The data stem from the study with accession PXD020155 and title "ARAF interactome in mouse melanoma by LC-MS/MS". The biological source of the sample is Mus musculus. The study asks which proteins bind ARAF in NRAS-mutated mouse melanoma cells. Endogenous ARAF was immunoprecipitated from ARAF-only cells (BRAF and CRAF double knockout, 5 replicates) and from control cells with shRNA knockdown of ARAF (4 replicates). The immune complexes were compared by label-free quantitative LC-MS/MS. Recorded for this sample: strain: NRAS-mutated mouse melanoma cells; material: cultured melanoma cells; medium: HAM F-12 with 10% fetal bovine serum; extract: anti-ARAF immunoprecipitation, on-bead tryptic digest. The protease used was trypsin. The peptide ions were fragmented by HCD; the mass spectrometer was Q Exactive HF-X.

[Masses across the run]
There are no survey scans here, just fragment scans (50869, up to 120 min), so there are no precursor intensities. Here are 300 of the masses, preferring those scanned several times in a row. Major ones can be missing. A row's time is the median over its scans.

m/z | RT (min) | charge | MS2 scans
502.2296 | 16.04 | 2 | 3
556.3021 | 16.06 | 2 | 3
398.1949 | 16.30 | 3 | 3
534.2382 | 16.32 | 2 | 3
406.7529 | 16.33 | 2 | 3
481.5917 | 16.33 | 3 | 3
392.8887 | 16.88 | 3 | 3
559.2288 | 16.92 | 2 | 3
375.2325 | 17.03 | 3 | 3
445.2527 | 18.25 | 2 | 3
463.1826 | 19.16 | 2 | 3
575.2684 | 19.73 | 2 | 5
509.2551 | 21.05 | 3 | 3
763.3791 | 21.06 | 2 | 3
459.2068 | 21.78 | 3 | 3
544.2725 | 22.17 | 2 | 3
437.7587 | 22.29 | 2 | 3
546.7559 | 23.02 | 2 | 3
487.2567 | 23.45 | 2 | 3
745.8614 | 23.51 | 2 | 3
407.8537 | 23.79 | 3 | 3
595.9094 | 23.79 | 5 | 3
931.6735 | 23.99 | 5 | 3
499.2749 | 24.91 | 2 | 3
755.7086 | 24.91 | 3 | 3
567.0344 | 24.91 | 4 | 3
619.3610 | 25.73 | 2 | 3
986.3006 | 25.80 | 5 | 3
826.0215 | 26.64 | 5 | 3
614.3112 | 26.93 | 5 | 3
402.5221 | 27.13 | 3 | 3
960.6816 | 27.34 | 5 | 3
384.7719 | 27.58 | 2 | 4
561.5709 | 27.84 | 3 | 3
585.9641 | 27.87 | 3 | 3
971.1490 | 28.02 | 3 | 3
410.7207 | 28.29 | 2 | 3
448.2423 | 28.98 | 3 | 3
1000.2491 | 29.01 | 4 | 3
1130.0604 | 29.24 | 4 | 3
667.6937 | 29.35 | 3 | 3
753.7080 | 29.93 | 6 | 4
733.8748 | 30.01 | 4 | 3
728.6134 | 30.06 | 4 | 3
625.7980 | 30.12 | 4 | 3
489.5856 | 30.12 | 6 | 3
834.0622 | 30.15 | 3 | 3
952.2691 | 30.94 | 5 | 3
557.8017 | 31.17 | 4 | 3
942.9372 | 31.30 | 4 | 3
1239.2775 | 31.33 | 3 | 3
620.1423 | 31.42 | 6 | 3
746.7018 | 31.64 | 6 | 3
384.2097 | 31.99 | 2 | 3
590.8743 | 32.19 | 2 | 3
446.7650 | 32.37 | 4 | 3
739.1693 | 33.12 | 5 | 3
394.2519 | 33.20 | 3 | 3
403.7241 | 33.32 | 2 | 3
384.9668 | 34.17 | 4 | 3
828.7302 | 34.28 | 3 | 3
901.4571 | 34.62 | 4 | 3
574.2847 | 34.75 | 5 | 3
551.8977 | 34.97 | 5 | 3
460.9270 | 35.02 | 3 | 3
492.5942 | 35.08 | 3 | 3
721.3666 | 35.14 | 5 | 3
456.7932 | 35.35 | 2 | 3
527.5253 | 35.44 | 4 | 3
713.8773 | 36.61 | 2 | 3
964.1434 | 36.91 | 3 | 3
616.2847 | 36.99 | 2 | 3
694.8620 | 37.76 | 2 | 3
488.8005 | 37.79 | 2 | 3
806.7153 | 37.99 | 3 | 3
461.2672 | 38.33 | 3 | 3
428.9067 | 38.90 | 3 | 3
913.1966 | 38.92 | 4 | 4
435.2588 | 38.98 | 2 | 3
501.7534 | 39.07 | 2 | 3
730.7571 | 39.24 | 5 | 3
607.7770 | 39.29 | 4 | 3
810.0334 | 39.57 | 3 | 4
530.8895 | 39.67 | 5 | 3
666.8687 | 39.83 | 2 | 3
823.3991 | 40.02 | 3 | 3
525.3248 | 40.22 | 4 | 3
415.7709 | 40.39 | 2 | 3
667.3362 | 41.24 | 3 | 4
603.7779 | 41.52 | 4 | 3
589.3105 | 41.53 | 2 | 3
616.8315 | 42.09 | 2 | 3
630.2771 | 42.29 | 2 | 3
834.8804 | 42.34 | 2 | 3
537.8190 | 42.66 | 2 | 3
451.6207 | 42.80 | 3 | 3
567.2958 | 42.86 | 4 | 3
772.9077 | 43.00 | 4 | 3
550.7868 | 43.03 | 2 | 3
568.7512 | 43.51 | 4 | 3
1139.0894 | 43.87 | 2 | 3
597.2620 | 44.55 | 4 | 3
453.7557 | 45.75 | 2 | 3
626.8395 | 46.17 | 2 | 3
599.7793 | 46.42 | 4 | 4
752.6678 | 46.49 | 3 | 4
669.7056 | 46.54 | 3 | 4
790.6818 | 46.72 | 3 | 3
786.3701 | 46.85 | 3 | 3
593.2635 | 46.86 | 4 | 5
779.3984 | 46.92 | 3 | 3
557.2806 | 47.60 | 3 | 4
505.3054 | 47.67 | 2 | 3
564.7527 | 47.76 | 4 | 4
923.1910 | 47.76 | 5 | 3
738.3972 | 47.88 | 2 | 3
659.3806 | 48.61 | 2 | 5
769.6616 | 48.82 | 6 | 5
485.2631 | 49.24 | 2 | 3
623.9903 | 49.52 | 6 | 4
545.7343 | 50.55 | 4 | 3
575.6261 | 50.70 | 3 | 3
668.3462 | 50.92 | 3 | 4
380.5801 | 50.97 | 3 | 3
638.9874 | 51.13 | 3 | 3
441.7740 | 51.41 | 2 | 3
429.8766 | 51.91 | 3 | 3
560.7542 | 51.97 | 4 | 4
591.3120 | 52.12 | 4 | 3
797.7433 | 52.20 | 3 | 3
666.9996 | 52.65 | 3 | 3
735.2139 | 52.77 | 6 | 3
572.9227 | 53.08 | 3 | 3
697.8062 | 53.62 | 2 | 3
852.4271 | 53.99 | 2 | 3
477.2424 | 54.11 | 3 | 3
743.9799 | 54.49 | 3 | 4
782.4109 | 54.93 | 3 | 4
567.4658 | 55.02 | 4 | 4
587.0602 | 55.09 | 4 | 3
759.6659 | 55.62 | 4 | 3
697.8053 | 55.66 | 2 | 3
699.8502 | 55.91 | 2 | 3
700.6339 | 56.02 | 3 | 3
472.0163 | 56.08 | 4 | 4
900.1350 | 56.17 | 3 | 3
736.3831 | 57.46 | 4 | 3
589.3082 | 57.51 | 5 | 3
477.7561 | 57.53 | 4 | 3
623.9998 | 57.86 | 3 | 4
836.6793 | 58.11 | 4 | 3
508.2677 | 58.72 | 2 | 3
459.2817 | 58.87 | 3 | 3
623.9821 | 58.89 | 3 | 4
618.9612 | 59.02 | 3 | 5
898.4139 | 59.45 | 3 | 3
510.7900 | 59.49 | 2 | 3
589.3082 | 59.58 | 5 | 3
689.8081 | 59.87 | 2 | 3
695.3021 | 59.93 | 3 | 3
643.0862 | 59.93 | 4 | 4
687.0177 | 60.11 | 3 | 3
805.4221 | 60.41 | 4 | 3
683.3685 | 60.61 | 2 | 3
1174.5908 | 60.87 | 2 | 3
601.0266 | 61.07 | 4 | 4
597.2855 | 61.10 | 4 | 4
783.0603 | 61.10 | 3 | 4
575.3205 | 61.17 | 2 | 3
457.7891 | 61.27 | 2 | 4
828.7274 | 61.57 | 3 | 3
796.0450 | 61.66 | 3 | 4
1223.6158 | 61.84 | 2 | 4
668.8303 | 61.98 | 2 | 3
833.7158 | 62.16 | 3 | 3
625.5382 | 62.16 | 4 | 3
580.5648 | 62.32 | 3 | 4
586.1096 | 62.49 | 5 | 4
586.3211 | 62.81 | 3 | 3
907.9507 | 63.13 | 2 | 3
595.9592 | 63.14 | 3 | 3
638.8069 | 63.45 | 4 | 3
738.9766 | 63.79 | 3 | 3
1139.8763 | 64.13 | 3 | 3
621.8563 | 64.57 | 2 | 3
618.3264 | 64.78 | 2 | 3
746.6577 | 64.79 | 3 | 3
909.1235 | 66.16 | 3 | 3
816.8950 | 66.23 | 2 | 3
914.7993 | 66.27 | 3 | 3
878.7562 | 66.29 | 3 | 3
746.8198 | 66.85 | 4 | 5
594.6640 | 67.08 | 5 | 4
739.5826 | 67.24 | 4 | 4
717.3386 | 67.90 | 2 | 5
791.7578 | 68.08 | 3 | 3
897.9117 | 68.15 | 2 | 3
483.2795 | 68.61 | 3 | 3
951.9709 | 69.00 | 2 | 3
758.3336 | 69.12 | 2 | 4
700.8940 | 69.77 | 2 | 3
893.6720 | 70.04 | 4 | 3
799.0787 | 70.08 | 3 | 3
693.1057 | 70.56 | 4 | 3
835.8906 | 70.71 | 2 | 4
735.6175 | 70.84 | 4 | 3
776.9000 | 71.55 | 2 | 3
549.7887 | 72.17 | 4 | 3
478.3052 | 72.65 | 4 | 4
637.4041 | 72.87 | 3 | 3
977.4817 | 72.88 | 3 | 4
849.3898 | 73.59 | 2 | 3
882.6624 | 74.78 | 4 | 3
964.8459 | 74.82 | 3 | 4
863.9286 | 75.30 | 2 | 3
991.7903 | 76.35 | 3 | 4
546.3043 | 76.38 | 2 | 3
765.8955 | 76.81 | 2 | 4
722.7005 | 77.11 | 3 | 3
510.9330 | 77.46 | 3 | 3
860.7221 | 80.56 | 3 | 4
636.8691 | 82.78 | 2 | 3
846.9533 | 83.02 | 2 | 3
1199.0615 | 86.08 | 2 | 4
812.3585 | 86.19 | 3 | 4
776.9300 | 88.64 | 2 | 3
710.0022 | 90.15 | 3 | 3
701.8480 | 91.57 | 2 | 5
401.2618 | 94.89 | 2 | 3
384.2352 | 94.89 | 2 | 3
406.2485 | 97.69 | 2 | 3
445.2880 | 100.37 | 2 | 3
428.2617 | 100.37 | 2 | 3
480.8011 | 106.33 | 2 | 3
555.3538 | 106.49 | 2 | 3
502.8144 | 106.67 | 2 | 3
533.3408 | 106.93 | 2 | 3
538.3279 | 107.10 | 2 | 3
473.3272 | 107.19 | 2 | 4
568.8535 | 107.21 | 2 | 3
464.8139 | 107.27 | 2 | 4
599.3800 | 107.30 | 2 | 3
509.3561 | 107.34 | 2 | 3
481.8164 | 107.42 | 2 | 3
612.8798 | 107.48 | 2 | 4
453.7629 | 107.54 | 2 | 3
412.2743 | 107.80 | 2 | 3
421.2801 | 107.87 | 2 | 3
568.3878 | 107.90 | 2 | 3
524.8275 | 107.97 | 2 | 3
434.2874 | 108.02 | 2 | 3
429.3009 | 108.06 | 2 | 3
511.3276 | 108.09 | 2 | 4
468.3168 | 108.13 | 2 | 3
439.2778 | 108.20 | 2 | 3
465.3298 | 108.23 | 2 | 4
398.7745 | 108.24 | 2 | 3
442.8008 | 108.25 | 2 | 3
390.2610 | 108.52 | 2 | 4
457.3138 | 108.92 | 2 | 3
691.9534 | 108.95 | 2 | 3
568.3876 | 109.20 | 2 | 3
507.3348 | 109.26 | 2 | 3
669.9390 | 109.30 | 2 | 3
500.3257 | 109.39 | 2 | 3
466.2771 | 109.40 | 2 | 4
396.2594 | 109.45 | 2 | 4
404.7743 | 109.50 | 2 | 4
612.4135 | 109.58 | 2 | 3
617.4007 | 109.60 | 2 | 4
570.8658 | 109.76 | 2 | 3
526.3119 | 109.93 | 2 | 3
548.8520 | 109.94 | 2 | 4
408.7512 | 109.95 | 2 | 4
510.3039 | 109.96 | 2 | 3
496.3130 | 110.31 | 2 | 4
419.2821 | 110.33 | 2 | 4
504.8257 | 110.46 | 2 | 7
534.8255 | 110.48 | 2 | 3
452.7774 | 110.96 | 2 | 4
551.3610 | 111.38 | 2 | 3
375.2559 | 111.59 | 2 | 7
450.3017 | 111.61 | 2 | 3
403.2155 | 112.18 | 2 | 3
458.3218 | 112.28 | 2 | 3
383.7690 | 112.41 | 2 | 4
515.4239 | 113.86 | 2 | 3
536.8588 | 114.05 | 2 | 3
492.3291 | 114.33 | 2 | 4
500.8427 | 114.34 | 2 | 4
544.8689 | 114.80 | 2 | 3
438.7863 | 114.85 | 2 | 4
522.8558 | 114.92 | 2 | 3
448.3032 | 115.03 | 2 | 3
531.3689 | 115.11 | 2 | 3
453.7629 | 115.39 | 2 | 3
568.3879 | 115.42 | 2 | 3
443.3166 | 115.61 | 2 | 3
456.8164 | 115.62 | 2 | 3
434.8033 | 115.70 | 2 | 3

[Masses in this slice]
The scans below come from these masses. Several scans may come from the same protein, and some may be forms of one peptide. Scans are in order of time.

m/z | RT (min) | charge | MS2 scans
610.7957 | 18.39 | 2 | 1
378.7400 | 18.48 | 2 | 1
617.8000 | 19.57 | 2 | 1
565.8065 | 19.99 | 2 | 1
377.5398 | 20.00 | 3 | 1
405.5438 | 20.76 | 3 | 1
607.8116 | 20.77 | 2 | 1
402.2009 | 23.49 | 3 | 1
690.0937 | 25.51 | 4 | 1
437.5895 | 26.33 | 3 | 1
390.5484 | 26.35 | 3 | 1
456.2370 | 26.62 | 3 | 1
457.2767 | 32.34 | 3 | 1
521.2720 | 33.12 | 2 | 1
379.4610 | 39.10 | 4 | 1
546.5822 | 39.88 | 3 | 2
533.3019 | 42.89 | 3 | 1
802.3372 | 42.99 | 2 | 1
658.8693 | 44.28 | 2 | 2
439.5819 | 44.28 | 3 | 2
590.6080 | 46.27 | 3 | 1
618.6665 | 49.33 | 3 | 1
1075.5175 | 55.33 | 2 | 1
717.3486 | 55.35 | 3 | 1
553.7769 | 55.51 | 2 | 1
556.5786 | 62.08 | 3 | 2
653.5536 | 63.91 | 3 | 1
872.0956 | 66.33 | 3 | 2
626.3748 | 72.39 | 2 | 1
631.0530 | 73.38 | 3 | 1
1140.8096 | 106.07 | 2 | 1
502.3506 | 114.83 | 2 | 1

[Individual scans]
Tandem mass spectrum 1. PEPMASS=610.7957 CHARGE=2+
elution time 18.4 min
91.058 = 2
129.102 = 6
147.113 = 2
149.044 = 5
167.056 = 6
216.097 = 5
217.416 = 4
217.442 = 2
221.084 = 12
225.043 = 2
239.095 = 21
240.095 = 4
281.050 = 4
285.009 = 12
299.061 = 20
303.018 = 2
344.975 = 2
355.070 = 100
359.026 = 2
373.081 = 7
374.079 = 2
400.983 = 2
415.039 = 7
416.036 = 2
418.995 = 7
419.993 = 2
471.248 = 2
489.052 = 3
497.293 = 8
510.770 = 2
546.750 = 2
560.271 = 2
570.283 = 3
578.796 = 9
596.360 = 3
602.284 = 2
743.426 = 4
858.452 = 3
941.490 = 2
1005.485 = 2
Putative IDs:
#1 TNM(ox)DFVGHRK [90%]
Protein: Protein HIRA (Hira, Q61666)
Annotated peaks: y1-H2O at 129.102, y1 at 147.113, b2 at 216.097, y4 at 497.293, y9++ at 560.271, parent-CH4SO++ at 578.796, y5 at 596.360, parent-NH3++ at 602.284, y6 at 743.426, y7 at 858.452, y8-CH4SO at 941.490, y8 at 1005.485

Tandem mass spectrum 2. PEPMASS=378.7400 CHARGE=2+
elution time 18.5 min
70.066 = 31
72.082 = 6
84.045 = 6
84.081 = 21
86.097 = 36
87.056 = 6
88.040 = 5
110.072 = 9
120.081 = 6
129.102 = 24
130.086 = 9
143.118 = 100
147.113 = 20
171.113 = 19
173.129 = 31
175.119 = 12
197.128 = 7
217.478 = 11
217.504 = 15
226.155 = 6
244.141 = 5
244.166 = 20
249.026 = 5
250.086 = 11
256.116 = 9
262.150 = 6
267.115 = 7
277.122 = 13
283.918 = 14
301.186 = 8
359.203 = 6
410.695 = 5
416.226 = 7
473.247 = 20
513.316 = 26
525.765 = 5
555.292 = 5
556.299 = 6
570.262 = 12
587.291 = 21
Putative IDs:
#1 SRVLGPK [95%]
Protein: Hepatoma-derived growth factor-related protein 2 (Hdgfl2, Q3UMU9)
Annotated peaks: imm P at 70.066, imm V at 72.082, imm K-NH3 at 84.081, imm L/I at 86.097, y1-H2O at 129.102, y1-NH3 at 130.086, y1 at 147.113, y2-H2O at 226.155, b2 at 244.141, y2 at 244.166, y3 at 301.186, b5 at 513.316
Likely co-fragmented peptide: GINGGPSR (2+), giving b2 at 171.113, y1 at 175.119, y2 at 262.150, y3 at 359.203, y4 at 416.226, y5 at 473.247, y6 at 587.291

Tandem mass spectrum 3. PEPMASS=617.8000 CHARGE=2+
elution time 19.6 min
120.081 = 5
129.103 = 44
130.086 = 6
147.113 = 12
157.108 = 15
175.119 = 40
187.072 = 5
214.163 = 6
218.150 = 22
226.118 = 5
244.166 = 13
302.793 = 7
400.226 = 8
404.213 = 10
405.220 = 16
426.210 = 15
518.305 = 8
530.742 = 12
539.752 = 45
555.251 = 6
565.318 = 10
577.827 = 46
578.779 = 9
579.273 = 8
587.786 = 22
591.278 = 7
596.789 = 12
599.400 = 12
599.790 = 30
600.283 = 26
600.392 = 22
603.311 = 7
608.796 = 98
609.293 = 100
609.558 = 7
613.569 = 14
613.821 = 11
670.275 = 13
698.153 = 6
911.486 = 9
Putative IDs:
#1 RGPDEDRFSR [99%]
Protein: Eukaryotic translation initiation factor 3 subunit A (Eif3a, P23116)
Annotated peaks: imm F at 120.081, y1-H2O at 157.108, y1 at 175.119, b4 at 426.210, b9++ at 530.742, y9++ at 539.752, b5 at 555.251, y4 at 565.318, parent-H2O++ at 608.796, parent-NH3++ at 609.293, b6 at 670.275

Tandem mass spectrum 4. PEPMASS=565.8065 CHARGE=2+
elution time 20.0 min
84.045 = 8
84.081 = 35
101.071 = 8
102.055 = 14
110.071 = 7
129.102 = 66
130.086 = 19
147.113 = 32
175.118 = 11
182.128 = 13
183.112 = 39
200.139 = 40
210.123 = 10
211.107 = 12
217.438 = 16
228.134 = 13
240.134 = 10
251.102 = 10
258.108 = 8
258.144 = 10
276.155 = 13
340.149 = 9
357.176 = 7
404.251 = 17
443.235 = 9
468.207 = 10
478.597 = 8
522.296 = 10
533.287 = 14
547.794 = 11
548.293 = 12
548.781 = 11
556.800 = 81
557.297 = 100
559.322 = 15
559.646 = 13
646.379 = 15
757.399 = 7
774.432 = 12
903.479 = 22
Putative IDs:
#1 QVEQLEKEK [99%]
Protein: Eukaryotic translation initiation factor 3 subunit A (Eif3a, P23116)
Annotated peaks: imm E-H2O at 84.045, imm K-NH3 at 84.081, a1 at 101.071, imm E at 102.055, y1-H2O at 129.102, y1-NH3 at 130.086, y1 at 147.113, a2 at 200.139, b2-H2O at 210.123, b2-NH3 at 211.107, b2 at 228.134, EQ internal at 258.108, y2-H2O at 258.144, y2 at 276.155, b3-NH3 at 340.149, b3 at 357.176, y3 at 404.251, y7-H2O++ at 443.235, b4-NH3 at 468.207, y4 at 533.287, parent-H2O++ at 556.800, parent-NH3++ at 557.297, y5 at 646.379, y6-NH3 at 757.399, y6 at 774.432, y7 at 903.479

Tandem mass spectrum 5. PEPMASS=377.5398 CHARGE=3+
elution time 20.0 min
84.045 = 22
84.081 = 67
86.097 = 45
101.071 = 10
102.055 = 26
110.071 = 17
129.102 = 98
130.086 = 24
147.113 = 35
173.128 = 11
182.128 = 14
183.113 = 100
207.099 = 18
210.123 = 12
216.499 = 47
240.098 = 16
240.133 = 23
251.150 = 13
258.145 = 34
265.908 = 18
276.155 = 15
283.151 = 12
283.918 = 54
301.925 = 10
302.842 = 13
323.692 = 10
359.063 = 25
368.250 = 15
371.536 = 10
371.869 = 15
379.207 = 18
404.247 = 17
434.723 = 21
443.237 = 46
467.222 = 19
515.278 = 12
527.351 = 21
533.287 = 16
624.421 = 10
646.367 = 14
Same neutral mass as scan 4, in a different charge state and at about the same time. The peaks in common include scan 4's y1, y2, y3, y4 and y5.
Putative IDs:
#1 QVEQLEKEK [99%]
Protein: Eukaryotic translation initiation factor 3 subunit A (Eif3a, P23116)
Annotated peaks: imm E-H2O at 84.045, imm K-NH3 at 84.081, imm L/I at 86.097, a1 at 101.071, imm E at 102.055, y1-H2O at 129.102, y1-NH3 at 130.086, y1 at 147.113, b2-H2O at 210.123, y2-H2O at 258.145, y2 at 276.155, y5++ at 323.692, parent-H2O+++ at 371.536, parent-NH3+++ at 371.869, y6-NH3++ at 379.207, y3 at 404.247, y7-H2O++ at 443.237, b4-H2O at 467.222, y4-H2O at 515.278, y4 at 533.287, y5 at 646.367

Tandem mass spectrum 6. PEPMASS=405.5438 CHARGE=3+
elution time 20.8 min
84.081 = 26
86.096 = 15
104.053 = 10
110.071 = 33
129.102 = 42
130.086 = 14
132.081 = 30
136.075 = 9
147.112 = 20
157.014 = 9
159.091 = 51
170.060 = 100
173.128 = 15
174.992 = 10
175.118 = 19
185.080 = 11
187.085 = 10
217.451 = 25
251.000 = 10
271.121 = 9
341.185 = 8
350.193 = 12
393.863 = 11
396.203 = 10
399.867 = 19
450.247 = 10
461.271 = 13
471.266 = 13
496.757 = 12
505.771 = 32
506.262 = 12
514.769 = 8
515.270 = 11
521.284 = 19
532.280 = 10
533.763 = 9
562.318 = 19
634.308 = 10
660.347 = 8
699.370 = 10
Putative IDs:
#1 WESLHTGKEK [99%]
Protein: Thyroid hormone receptor-associated protein 3 (Thrap3, Q569Z6)
Annotated peaks: imm K-NH3 at 84.081, imm L/I at 86.096, imm H at 110.071, y1-H2O at 129.102, y1-NH3 at 130.086, y1 at 147.112, imm W at 159.091, y6-H2O++ at 341.185, y6++ at 350.193, parent-NH3+++ at 399.867, y8++ at 450.247, y4 at 461.271, y9-H2O++ at 505.771, y9-NH3++ at 506.262, y9++ at 514.769, y5 at 562.318, y6 at 699.370

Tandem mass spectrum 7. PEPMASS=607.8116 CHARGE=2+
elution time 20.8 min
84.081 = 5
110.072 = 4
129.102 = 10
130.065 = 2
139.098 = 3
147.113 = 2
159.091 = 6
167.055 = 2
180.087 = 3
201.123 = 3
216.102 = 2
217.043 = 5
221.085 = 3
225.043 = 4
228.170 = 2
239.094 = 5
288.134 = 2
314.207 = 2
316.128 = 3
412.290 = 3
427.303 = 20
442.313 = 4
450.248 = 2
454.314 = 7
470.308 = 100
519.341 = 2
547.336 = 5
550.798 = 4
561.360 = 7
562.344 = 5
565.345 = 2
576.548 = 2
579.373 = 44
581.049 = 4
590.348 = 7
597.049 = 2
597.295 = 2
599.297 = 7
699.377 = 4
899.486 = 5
The same neutral mass as scan 6, in a different charge state and at about the same time. Recurring here: scan 6's y1, y6 and y8++.
Putative IDs:
#1 WESLHTGKEK [90%]
Protein: Thyroid hormone receptor-associated protein 3 (Thrap3, Q569Z6)
Annotated peaks: imm K-NH3 at 84.081, imm H at 110.072, y1-H2O at 129.102, y1 at 147.113, imm W at 159.091, a2 at 288.134, b2 at 316.128, y8++ at 450.248, parent-NH3++ at 599.297, y6 at 699.377, y8 at 899.486

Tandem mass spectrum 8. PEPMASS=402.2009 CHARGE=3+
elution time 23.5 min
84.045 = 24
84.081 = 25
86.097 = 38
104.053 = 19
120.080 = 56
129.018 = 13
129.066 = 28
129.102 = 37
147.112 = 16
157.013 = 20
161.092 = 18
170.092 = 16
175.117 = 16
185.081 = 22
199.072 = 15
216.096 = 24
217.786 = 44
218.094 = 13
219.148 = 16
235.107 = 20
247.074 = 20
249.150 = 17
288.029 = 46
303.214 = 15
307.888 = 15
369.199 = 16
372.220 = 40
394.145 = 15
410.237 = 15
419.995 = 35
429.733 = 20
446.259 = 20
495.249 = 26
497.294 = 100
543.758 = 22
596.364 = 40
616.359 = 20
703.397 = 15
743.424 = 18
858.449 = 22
Compared with scan 1, this peptide measures about 16.00 Da lighter. Shared peaks include that scan's b2, y1, y4, y5, y6 and y7.
Putative IDs:
#1 TNMDFVGHRK [99%]
Protein: Protein HIRA (Hira, Q61666)
Annotated peaks: imm K-NH3 at 84.081, imm M at 104.053, imm F at 120.080, y1-H2O at 129.102, y1 at 147.112, b2-NH3 at 199.072, b2 at 216.096, MD internal at 247.074, y4++ at 249.150, y2 at 303.214, y6++ at 372.220, MDF internal at 394.145, y7++ at 429.733, y8++ at 495.249, y4 at 497.294, y9-NH3++ at 543.758, y5 at 596.364, y6 at 743.424, y7 at 858.449

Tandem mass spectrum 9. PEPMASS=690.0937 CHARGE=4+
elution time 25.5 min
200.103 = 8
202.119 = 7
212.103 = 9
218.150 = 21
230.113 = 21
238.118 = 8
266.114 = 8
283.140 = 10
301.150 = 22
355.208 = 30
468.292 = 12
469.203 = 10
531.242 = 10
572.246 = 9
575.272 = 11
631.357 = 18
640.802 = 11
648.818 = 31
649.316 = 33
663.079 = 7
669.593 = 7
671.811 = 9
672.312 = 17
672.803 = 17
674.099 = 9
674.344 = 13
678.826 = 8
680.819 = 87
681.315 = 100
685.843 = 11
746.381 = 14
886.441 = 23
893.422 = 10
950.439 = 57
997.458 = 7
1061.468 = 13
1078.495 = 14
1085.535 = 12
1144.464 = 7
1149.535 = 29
Putative IDs:
#1 FQM(ox)FQLIDIARQTAQGM(ox)DYLHAK [90%]
Protein: RAF proto-oncogene serine/threonine-protein kinase (Raf1, Q99N57)
Annotated peaks: AQ internal at 200.103, QT-CO internal at 202.119, QT-H2O internal at 212.103, y2 at 218.150, QT internal at 230.113, QTA-H2O internal at 283.140, QTA internal at 301.150, y3 at 355.208, y4 at 468.292, y9-NH3++ at 531.242, y10++ at 575.272, y5 at 631.357, y12-H2O++ at 680.819, y12-NH3++ at 681.315, parent-NH3++++ at 685.843, y6 at 746.381, y8-CH4SO at 886.441, y7 at 893.422, y8 at 950.439, y9-NH3 at 1061.468, y9 at 1078.495, y10-CH4SO at 1085.535, y10 at 1149.535

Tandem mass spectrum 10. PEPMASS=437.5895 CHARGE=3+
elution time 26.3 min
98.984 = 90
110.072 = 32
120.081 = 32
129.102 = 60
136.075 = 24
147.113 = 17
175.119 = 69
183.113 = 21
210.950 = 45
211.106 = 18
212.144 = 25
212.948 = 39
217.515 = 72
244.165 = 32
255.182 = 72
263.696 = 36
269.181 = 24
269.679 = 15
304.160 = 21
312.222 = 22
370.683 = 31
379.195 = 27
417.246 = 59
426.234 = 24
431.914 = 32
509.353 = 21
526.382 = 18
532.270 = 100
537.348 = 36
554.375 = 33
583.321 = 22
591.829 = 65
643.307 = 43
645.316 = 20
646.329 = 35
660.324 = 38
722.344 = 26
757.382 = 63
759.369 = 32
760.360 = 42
Putative IDs:
#1 KGRVLPQDLER [99%]
Protein: Surfeit locus protein 6 (Surf6, P70279)
Annotated peaks: y1 at 175.119, b4-H2O++ at 212.144, b5-NH3++ at 269.181, y2 at 304.160, y6-NH3++ at 370.683, y6++ at 379.195, y3 at 417.246, parent-NH3+++ at 431.914, a5 at 526.382, y4 at 532.270, b5-NH3 at 537.348, b5 at 554.375, y10-NH3++ at 583.321, y10++ at 591.829, y5-NH3 at 643.307, y5 at 660.324, y6 at 757.382

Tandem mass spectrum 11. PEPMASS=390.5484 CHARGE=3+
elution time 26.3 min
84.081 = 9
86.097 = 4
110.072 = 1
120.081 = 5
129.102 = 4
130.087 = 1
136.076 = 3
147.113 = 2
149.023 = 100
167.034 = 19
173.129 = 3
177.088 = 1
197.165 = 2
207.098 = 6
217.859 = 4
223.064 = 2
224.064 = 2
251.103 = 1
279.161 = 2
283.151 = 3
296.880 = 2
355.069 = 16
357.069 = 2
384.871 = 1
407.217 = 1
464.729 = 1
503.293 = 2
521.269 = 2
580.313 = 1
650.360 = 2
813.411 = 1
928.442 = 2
Putative IDs:
#1 KIDYFERAK [90%]
Protein: Eukaryotic translation initiation factor 3 subunit A (Eif3a, P23116)
Annotated peaks: imm K-NH3 at 84.081, imm L/I at 86.097, imm F at 120.081, y1-H2O at 129.102, y1-NH3 at 130.087, imm Y at 136.076, y1 at 147.113, parent-NH3+++ at 384.871, y6++ at 407.217, y7++ at 464.729, y4 at 503.293, y8++ at 521.269, y5 at 650.360, y6 at 813.411, y7 at 928.442

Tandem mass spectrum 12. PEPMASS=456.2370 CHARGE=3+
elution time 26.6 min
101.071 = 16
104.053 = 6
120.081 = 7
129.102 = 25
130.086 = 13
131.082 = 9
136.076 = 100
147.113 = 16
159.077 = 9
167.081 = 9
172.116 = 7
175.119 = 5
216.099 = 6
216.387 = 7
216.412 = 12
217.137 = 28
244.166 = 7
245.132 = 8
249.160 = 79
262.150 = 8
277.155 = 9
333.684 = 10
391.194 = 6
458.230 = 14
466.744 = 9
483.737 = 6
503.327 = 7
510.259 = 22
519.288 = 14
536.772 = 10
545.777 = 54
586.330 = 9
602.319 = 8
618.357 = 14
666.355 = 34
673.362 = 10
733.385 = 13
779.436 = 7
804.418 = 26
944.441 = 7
Putative IDs:
#1 YIASQADDRSLK [99%]
Protein: Protein HIRA (Hira, Q61666)
Annotated peaks: imm Q at 101.071, y1-H2O at 129.102, y1-NH3 at 130.086, AS-CO internal at 131.082, imm Y at 136.076, y1 at 147.113, AS internal at 159.077, SQ internal at 216.099, a2 at 249.160, b2 at 277.155, y8-NH3++ at 458.230, y8++ at 466.744, y4 at 503.327, y9++ at 510.259, y10-H2O++ at 536.772, y10++ at 545.777, y11++ at 602.319, y5 at 618.357, y6 at 733.385, y7 at 804.418

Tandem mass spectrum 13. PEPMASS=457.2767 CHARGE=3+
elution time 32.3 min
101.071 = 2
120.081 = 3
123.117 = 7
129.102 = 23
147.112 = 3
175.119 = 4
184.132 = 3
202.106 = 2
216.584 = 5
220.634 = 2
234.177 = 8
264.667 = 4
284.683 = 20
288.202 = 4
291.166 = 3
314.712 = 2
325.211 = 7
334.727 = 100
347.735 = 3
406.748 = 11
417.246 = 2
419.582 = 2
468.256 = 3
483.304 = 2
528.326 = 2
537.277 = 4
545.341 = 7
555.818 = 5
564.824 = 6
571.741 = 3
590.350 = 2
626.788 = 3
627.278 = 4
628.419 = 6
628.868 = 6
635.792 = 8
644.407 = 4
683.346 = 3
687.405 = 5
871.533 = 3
Putative IDs:
#1 LKEQNLVKELR [90%]
Protein: Protein HIRA (Hira, Q61666)
Annotated peaks: imm Q at 101.071, y1 at 175.119, y2 at 288.202, y3 at 417.246, y10+++ at 419.582, y4 at 545.341, y9-H2O++ at 555.818, y9++ at 564.824, y10++ at 628.868, y5 at 644.407, y7 at 871.533

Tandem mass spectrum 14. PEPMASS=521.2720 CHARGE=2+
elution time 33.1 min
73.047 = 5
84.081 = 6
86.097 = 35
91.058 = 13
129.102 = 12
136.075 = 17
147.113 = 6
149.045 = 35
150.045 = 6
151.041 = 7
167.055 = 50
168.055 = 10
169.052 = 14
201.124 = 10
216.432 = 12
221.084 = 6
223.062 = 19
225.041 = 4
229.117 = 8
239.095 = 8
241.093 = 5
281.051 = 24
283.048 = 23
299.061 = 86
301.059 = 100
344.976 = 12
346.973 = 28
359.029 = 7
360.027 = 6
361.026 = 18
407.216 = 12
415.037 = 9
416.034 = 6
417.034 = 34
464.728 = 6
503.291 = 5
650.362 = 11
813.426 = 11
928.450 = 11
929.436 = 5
Against scan 11, this peptide measures about 128.09 Da lighter. Shared peaks include that scan's y1, y4, y5, y6, y6++, y7 and y7++.
Putative IDs:
#1 IDYFERAK [99%]
Protein: Eukaryotic translation initiation factor 3 subunit A (Eif3a, P23116)
Annotated peaks: imm K-NH3 at 84.081, imm L/I at 86.097, y1-H2O at 129.102, imm Y at 136.075, y1 at 147.113, a2 at 201.124, b2 at 229.117, y6++ at 407.216, y7++ at 464.728, y4 at 503.291, y5 at 650.362, y6 at 813.426, y7 at 928.450

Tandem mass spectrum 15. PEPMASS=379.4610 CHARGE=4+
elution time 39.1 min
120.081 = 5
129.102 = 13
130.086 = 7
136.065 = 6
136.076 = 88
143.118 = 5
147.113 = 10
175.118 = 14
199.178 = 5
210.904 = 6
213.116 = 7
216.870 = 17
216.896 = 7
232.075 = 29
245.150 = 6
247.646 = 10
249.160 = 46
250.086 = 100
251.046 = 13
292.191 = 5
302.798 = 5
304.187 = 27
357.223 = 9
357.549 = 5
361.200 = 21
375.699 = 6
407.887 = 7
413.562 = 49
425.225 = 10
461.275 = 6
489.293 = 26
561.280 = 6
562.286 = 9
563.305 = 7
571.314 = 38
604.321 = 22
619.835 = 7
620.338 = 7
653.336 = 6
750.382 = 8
Putative IDs:
#1 YIPNRGPLDKWR [99%]
Protein: Large ribosomal subunit protein uL16 (Rpl10, Q6ZWV3)
Annotated peaks: imm Y at 136.076, y1 at 175.118, y3++ at 245.150, a2 at 249.160, y2 at 361.200, y10+++ at 413.562, PNRG internal at 425.225, y3 at 489.293, y9++ at 571.314, y4 at 604.321, y10++ at 619.835, y10++ isotope at 620.338

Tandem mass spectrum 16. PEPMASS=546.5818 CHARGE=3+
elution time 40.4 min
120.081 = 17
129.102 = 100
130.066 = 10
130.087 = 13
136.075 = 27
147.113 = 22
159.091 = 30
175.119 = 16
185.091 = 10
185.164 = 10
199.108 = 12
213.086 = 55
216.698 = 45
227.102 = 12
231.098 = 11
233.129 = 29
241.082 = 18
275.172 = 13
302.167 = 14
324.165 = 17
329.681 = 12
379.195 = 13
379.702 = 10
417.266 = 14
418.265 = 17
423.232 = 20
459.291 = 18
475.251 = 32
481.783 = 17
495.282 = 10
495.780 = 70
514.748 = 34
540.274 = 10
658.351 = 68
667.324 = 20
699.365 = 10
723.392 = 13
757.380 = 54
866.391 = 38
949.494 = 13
Putative IDs:
#1 EEEWDPEYTPKSK [90%]
Protein: Thyroid hormone receptor-associated protein 3 (Thrap3, Q569Z6) (or a close relative)
Annotated peaks: y1-H2O at 129.102, y1-NH3 at 130.087, imm Y at 136.075, y1 at 147.113, imm W at 159.091, a2 at 231.098, b2-H2O at 241.082, y4 at 459.291, y8++ at 475.251, y6 at 723.392, y8 at 949.494

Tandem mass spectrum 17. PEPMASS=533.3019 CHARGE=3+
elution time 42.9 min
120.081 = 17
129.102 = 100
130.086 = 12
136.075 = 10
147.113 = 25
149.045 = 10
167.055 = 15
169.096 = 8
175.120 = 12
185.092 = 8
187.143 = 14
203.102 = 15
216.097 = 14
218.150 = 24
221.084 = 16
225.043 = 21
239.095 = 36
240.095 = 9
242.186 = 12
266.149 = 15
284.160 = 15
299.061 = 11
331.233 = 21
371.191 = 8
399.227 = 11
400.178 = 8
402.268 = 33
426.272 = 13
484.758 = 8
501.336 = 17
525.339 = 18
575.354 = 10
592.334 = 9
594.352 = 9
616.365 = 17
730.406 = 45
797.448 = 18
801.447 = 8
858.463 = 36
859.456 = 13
Putative IDs:
#1 KLPSVSQGANDVALAK [99%]
Protein: Cytospin-A (Specc1l, Q2KN98)
Annotated peaks: y1-H2O at 129.102, y1-NH3 at 130.086, y1 at 147.113, PS internal at 185.092, SQ internal at 216.097, y2 at 218.150, b2 at 242.186, PSV-H2O internal at 266.149, PSV internal at 284.160, y3 at 331.233, PSVS internal at 371.191, b8++ at 399.227, ANDV internal at 400.178, y4 at 402.268, b4 at 426.272, y10-H2O++ at 484.758, y5 at 501.336, b5 at 525.339, b6-H2O at 594.352, y6 at 616.365, y7 at 730.406, b8 at 797.448, y8 at 801.447, y9 at 858.463

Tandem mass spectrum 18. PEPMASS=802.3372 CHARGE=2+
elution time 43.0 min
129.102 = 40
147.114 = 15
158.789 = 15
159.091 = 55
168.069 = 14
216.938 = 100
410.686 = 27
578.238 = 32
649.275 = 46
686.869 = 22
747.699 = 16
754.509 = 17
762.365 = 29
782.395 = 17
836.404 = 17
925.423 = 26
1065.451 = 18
Putative IDs:
#1 WSNSGM(ox)YLASGGDDK [90%]
Protein: Protein HIRA (Hira, Q61666)
Annotated peaks: y1-H2O at 129.102, y1 at 147.114, imm W at 159.091, y6 at 578.238, y7 at 649.275, y8 at 762.365, y9 at 925.423

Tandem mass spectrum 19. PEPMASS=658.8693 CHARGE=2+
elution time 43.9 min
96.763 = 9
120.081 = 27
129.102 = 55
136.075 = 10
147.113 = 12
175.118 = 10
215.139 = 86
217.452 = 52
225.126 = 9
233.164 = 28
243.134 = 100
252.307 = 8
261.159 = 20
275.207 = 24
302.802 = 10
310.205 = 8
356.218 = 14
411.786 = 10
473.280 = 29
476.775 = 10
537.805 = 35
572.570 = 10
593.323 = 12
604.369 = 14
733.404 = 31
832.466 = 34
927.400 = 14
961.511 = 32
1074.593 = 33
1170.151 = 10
Putative IDs:
#1 LELEVETVEKK [99%]
Protein: Protein HIRA (Hira, Q61666)
Annotated peaks: y1-H2O at 129.102, y1 at 147.113, a2 at 215.139, b2-H2O at 225.126, b2 at 243.134, y2 at 275.207, b3 at 356.218, y9++ at 537.805, y10-H2O++ at 593.323, y5 at 604.369, y6 at 733.404, y7 at 832.466, y8 at 961.511, y9 at 1074.593

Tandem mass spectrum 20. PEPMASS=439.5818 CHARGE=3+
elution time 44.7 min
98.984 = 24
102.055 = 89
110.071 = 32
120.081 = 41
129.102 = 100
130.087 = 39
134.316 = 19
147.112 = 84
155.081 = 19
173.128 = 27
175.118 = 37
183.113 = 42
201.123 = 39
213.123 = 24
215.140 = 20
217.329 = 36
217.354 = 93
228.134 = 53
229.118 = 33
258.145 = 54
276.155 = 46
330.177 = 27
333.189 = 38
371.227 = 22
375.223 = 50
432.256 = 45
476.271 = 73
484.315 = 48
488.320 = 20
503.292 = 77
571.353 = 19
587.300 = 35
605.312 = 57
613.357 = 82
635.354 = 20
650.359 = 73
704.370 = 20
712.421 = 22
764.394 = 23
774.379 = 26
Putative IDs:
#1 KLELEVETVEK [99%]
Protein: Protein HIRA (Hira, Q61666)
Annotated peaks: imm E at 102.055, y1-H2O at 129.102, y1-NH3 at 130.087, y1 at 147.112, y2-H2O at 258.145, y2 at 276.155, b3 at 371.227, y3 at 375.223, y4 at 476.271, b4 at 484.315, y5-H2O at 587.300, y5 at 605.312, b5 at 613.357, b6 at 712.421

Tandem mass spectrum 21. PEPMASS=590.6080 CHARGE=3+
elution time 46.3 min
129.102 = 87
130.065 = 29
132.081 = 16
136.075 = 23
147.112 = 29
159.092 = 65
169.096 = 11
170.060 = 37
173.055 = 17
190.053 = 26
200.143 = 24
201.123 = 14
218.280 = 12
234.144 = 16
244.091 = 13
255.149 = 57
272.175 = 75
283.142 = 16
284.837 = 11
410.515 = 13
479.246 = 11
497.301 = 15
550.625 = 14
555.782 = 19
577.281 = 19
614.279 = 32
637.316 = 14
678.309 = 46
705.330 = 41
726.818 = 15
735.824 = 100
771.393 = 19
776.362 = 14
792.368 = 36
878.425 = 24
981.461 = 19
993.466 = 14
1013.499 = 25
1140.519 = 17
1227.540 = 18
Putative IDs:
#1 WLDGASFDNERGSTSK [99%]
Protein: E3 ubiquitin-protein ligase UBR5 (Ubr5, Q80TP3)
Annotated peaks: y1-H2O at 129.102, y1 at 147.112, imm W at 159.092, DG internal at 173.055, y2 at 234.144, NE internal at 244.091, a2 at 272.175, y5 at 479.246, y11++ at 614.279, y13++ at 678.309, y14-H2O++ at 726.818, y14++ at 735.824, y15++ at 792.368, y8 at 878.425, y9 at 993.466, y10 at 1140.519, y11 at 1227.540

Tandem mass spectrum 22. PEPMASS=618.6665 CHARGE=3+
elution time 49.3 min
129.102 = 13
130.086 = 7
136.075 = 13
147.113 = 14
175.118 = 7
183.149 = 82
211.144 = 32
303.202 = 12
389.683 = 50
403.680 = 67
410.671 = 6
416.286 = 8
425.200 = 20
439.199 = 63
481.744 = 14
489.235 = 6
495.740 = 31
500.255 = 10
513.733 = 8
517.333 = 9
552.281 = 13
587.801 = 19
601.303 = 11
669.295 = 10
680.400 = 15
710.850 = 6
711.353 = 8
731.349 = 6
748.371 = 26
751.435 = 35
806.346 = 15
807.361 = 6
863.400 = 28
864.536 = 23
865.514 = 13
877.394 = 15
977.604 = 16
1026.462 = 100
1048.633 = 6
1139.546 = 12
Putative IDs:
#1 N(-nh3)GQTREHALLAYTLGVK [55%]
#2 NGQ(-nh3)TREHALLAYTLGVK [15%]
These differ only in where the modification sits.
Protein: Elongation factor 1-alpha 1 (Eef1a1, P10126) (or a close relative), if the peptide is right
Annotated peaks for the leading candidate: y1-H2O at 129.102, y1-NH3 at 130.086, imm Y at 136.075, y1 at 147.113, y3 at 303.202, b7++ at 403.680, y4 at 416.286, b8++ at 439.199, b9++ at 495.740, y5 at 517.333, b10++ at 552.281, b11++ at 587.801, b6 at 669.295, y6 at 680.400, b13-H2O++ at 710.850, b13-H2O++ isotope at 711.353, y7 at 751.435, b7 at 806.346, b8 at 877.394, y9 at 977.604, y10 at 1048.633

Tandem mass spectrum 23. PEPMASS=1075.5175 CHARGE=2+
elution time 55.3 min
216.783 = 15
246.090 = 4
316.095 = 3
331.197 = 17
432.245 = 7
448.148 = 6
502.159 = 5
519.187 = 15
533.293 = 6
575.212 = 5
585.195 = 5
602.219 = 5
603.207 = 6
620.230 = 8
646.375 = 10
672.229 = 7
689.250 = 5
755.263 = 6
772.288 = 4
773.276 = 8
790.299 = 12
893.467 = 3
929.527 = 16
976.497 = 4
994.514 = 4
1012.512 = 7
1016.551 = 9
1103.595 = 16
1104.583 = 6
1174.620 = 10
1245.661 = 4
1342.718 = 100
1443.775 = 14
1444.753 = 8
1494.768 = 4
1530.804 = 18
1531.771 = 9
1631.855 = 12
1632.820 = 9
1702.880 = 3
Putative IDs:
#1 DSMNATSTPAASSPSVLTTPSK [99%]
Protein: Protein HIRA (Hira, Q61666)
Annotated peaks: MN internal at 246.090, b3-H2O at 316.095, y3 at 331.197, y4 at 432.245, b4 at 448.148, b5-NH3 at 502.159, b5 at 519.187, y5 at 533.293, b6-H2O at 602.219, b6-NH3 at 603.207, b6 at 620.230, y6 at 646.375, b7-H2O at 689.250, b8-H2O at 790.299, y9 at 929.527, y10 at 1016.551, y11 at 1103.595, y12 at 1174.620, y13 at 1245.661, y14 at 1342.718, y15 at 1443.775, y16 at 1530.804, y17 at 1631.855, y18 at 1702.880

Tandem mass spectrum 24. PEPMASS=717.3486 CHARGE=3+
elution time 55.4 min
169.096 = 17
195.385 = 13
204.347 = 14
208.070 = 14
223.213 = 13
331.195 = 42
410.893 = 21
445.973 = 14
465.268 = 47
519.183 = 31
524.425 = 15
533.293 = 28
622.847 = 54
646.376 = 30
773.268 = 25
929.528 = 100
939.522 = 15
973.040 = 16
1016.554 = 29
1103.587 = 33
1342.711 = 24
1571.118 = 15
The same neutral mass as scan 23, in a different charge state and at about the same time. Recurring here: that scan's b5, y3, y5, y6, y9, y10, y11 and y14.
Putative IDs:
#1 DSMNATSTPAASSPSVLTTPSK [90%]
Protein: Protein HIRA (Hira, Q61666)
Annotated peaks: PA internal at 169.096, y3 at 331.195, y9++ at 465.268, b5 at 519.183, y5 at 533.293, y6 at 646.376, y9 at 929.528, y10 at 1016.554, y11 at 1103.587, y14 at 1342.711

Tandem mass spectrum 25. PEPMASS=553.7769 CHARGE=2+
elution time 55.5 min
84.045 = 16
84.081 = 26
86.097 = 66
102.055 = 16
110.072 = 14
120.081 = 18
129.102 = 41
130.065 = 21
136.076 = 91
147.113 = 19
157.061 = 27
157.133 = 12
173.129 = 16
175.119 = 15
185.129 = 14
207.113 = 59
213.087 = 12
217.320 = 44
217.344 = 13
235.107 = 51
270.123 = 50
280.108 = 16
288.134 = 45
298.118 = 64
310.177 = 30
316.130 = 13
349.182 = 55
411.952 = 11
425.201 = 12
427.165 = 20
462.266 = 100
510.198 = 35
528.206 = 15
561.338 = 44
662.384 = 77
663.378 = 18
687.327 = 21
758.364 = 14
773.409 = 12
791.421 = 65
Putative IDs:
#1 EWETVLSSR [99%]
Protein: Protein HIRA (Hira, Q61666)
Annotated peaks: imm E-H2O at 84.045, imm L/I at 86.097, a1 at 102.055, y1 at 175.119, a2 at 288.134, b2-H2O at 298.118, b2 at 316.130, y3 at 349.182, b3-H2O at 427.165, y4 at 462.266, b4-H2O at 528.206, y5 at 561.338, y6 at 662.384, b6 at 758.364, y7-H2O at 773.409, y7 at 791.421

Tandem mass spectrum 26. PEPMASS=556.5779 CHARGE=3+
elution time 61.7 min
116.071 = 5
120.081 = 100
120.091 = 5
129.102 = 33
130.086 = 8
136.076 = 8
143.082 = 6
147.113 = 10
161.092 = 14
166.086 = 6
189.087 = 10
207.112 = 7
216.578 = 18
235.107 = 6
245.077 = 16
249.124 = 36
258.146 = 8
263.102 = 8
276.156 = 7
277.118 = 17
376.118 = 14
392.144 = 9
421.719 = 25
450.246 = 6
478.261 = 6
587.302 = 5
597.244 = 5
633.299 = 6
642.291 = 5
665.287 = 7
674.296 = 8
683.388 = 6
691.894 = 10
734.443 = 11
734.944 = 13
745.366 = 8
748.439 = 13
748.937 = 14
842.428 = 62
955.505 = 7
Putative IDs:
#1 (pyro)-QKEQQEYM(ox)EAQEK [90%]
Protein: Guanylate-binding protein 6 (Gbp6, A0A0G2JDV3)
Annotated peaks: y1-H2O at 129.102, y1-NH3 at 130.086, imm Y at 136.076, y1 at 147.113, b4++ at 249.124, y2-H2O at 258.146, y2 at 276.156, b9++ at 597.244

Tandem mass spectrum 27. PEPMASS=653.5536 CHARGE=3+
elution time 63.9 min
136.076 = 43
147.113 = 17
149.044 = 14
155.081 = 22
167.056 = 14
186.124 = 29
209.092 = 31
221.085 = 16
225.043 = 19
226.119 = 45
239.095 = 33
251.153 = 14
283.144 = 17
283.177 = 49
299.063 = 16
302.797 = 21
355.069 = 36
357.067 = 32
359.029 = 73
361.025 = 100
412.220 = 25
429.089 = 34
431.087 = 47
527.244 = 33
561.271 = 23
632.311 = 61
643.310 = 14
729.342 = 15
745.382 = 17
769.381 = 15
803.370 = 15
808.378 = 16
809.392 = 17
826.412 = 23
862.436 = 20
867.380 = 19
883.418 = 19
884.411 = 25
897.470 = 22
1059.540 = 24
Putative IDs: no reliable match

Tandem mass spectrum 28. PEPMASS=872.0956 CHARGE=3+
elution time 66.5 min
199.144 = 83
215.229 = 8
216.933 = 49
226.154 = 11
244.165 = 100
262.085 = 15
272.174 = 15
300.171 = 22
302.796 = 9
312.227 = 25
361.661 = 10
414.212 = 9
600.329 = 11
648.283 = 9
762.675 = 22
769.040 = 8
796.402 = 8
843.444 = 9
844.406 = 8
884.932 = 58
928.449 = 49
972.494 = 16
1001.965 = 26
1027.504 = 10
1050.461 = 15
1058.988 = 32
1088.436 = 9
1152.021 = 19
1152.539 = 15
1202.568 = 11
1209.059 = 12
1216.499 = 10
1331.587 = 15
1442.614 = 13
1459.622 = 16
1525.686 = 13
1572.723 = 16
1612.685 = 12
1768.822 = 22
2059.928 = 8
Putative IDs:
#1 VVIWNM(ox)SPVLQEDDEKDENIPK [99%]
Protein: Protein HIRA (Hira, Q61666)
Annotated peaks: b2 at 199.144, y2-H2O at 226.154, y2 at 244.165, NM(ox) internal at 262.085, IW-CO internal at 272.174, IW internal at 300.171, b3 at 312.227, IWN internal at 414.212, y5 at 600.329, y7 at 843.444, y15++ at 884.932, y16++ at 928.449, y8 at 972.494, y17++ at 1001.965, y18-NH3++ at 1050.461, y18++ at 1058.988, y19++ at 1152.021, y10 at 1202.568, y11 at 1331.587, y12-NH3 at 1442.614, y13 at 1572.723

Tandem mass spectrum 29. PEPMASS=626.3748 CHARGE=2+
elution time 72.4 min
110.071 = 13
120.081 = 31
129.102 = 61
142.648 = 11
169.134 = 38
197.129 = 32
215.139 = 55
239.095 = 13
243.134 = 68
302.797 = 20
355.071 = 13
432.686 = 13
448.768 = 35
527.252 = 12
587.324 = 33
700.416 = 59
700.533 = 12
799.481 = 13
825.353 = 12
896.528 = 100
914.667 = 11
Putative IDs:
#1 ELLPVIGQNLR [99%]
Protein: Protein HIRA (Hira, Q61666)
Annotated peaks: PV-CO internal at 169.134, PV internal at 197.129, a2 at 215.139, b2 at 243.134, y8++ at 448.768, y5 at 587.324, y6 at 700.416, y7 at 799.481, y8 at 896.528

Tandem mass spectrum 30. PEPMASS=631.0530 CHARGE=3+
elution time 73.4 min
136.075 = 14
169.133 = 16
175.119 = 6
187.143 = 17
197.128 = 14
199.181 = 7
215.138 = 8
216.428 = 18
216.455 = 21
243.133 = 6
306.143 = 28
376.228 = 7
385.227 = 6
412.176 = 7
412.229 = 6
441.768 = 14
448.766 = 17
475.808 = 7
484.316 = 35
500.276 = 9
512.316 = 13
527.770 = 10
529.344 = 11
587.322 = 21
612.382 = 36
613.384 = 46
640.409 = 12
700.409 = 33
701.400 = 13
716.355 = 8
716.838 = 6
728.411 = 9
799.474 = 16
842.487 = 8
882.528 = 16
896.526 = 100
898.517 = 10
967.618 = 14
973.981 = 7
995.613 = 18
Compared with scan 29, the neutral mass is about 639.40 Da heavier. The peaks in common include scan 29's y5, y6, y7, y8 and y8++. Moved by the same mass: that scan's b2 to 882.528 (b7 here).
Putative IDs:
#1 RELLKELLPVIGQNLR [99%]
Protein: Protein HIRA (Hira, Q61666)
Annotated peaks: PV-CO internal at 169.133, y1 at 175.119, PV internal at 197.128, EL-CO internal at 215.138, EL internal at 243.133, b6-H2O++ at 376.228, b6++ at 385.227, b7++ at 441.768, y8++ at 448.766, b4 at 512.316, y5 at 587.322, b5 at 640.409, y6 at 700.409, y7 at 799.474, b7 at 882.528, y8 at 896.526, a8 at 967.618, b8 at 995.613

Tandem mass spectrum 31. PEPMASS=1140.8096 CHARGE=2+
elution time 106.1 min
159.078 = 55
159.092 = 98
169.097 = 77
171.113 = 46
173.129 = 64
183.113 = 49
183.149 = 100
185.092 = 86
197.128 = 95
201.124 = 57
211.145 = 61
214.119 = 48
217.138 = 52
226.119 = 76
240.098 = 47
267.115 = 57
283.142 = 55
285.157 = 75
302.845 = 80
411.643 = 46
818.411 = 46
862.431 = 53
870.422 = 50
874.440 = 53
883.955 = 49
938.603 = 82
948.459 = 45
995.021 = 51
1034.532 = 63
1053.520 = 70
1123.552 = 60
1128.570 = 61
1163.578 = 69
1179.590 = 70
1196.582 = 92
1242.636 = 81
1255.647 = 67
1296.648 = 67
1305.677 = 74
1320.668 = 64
Putative IDs: unidentified

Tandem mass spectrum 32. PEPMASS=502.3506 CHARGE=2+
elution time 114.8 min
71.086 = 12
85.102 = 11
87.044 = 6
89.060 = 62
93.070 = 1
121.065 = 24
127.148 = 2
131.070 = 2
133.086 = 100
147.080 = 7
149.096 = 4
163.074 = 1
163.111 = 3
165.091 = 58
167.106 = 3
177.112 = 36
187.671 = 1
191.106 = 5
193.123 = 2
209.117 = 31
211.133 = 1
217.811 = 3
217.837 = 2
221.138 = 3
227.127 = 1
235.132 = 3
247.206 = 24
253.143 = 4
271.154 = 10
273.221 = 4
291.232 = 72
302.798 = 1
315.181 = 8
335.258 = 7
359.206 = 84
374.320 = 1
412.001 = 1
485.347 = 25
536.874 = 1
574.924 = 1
Putative IDs: unknown

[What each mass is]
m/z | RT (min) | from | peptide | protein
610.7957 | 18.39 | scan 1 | TNM(ox)DFVGHRK | Hira
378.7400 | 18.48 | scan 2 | SRVLGPK | Hdgfl2
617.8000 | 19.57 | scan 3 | RGPDEDRFSR | Eif3a
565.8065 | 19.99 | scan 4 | QVEQLEKEK | Eif3a
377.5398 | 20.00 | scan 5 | QVEQLEKEK | Eif3a
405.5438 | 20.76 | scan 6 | WESLHTGKEK | Thrap3
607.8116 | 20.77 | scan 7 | WESLHTGKEK | Thrap3
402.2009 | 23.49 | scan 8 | TNMDFVGHRK | Hira
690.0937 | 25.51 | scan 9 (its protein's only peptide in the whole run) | FQM(ox)FQLIDIARQTAQGM(ox)DYLHAK | Raf1 (rests on one peptide)
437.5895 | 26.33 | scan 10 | KGRVLPQDLER | Surf6
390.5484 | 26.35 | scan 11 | KIDYFERAK | Eif3a
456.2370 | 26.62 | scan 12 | YIASQADDRSLK | Hira
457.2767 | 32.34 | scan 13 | LKEQNLVKELR | Hira
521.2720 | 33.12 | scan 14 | IDYFERAK | Eif3a
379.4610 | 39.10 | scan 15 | YIPNRGPLDKWR | Rpl10
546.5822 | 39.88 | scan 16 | EEEWDPEYTPKSK | Thrap3 (or a close relative)
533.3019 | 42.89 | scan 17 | KLPSVSQGANDVALAK | Specc1l
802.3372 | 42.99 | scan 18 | WSNSGM(ox)YLASGGDDK | Hira
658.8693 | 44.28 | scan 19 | LELEVETVEKK | Hira
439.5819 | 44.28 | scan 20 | KLELEVETVEK | Hira
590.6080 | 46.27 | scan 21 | WLDGASFDNERGSTSK | Ubr5
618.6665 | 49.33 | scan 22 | N(-nh3)GQTREHALLAYTLGVK (uncertain) | Eef1a1 (or a close relative), if the peptide is right
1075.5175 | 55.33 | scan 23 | DSMNATSTPAASSPSVLTTPSK | Hira
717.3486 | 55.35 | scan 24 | DSMNATSTPAASSPSVLTTPSK | Hira
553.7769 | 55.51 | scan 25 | EWETVLSSR | Hira
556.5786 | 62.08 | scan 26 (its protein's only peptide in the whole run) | (pyro)-QKEQQEYM(ox)EAQEK | Gbp6 (rests on one peptide)
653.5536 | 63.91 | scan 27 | unlabelled | -
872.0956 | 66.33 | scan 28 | VVIWNM(ox)SPVLQEDDEKDENIPK | Hira
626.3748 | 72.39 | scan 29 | ELLPVIGQNLR | Hira
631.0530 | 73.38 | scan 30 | RELLKELLPVIGQNLR | Hira
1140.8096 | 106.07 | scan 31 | unlabelled | -
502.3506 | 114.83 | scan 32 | unlabelled | -

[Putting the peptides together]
- Scans 1, 8, 12, 13, 18, 19, 20, 23, 24, 25, 28, 29 and 30: 11 peptides of Protein HIRA (Hira, Q61666). These scans cover residues 40-61, 78-92, 188-199, 260-269, 536-557, 592-602, 628-639, 727-735 and 982-997 of its 1015 residues.
- Scans 3, 4, 5, 11 and 14: 4 peptides of Eukaryotic translation initiation factor 3 subunit A (Eif3a, P23116). These scans cover residues 673-681, 694-702 and 970-979 of its 1344 residues.
- Scans 6, 7 and 16: 2 peptides of Thyroid hormone receptor-associated protein 3 (Thrap3, Q569Z6). These scans cover residues 469-478 and 862-874 of its 951 residues. 1 of the peptides could also come from a close relative.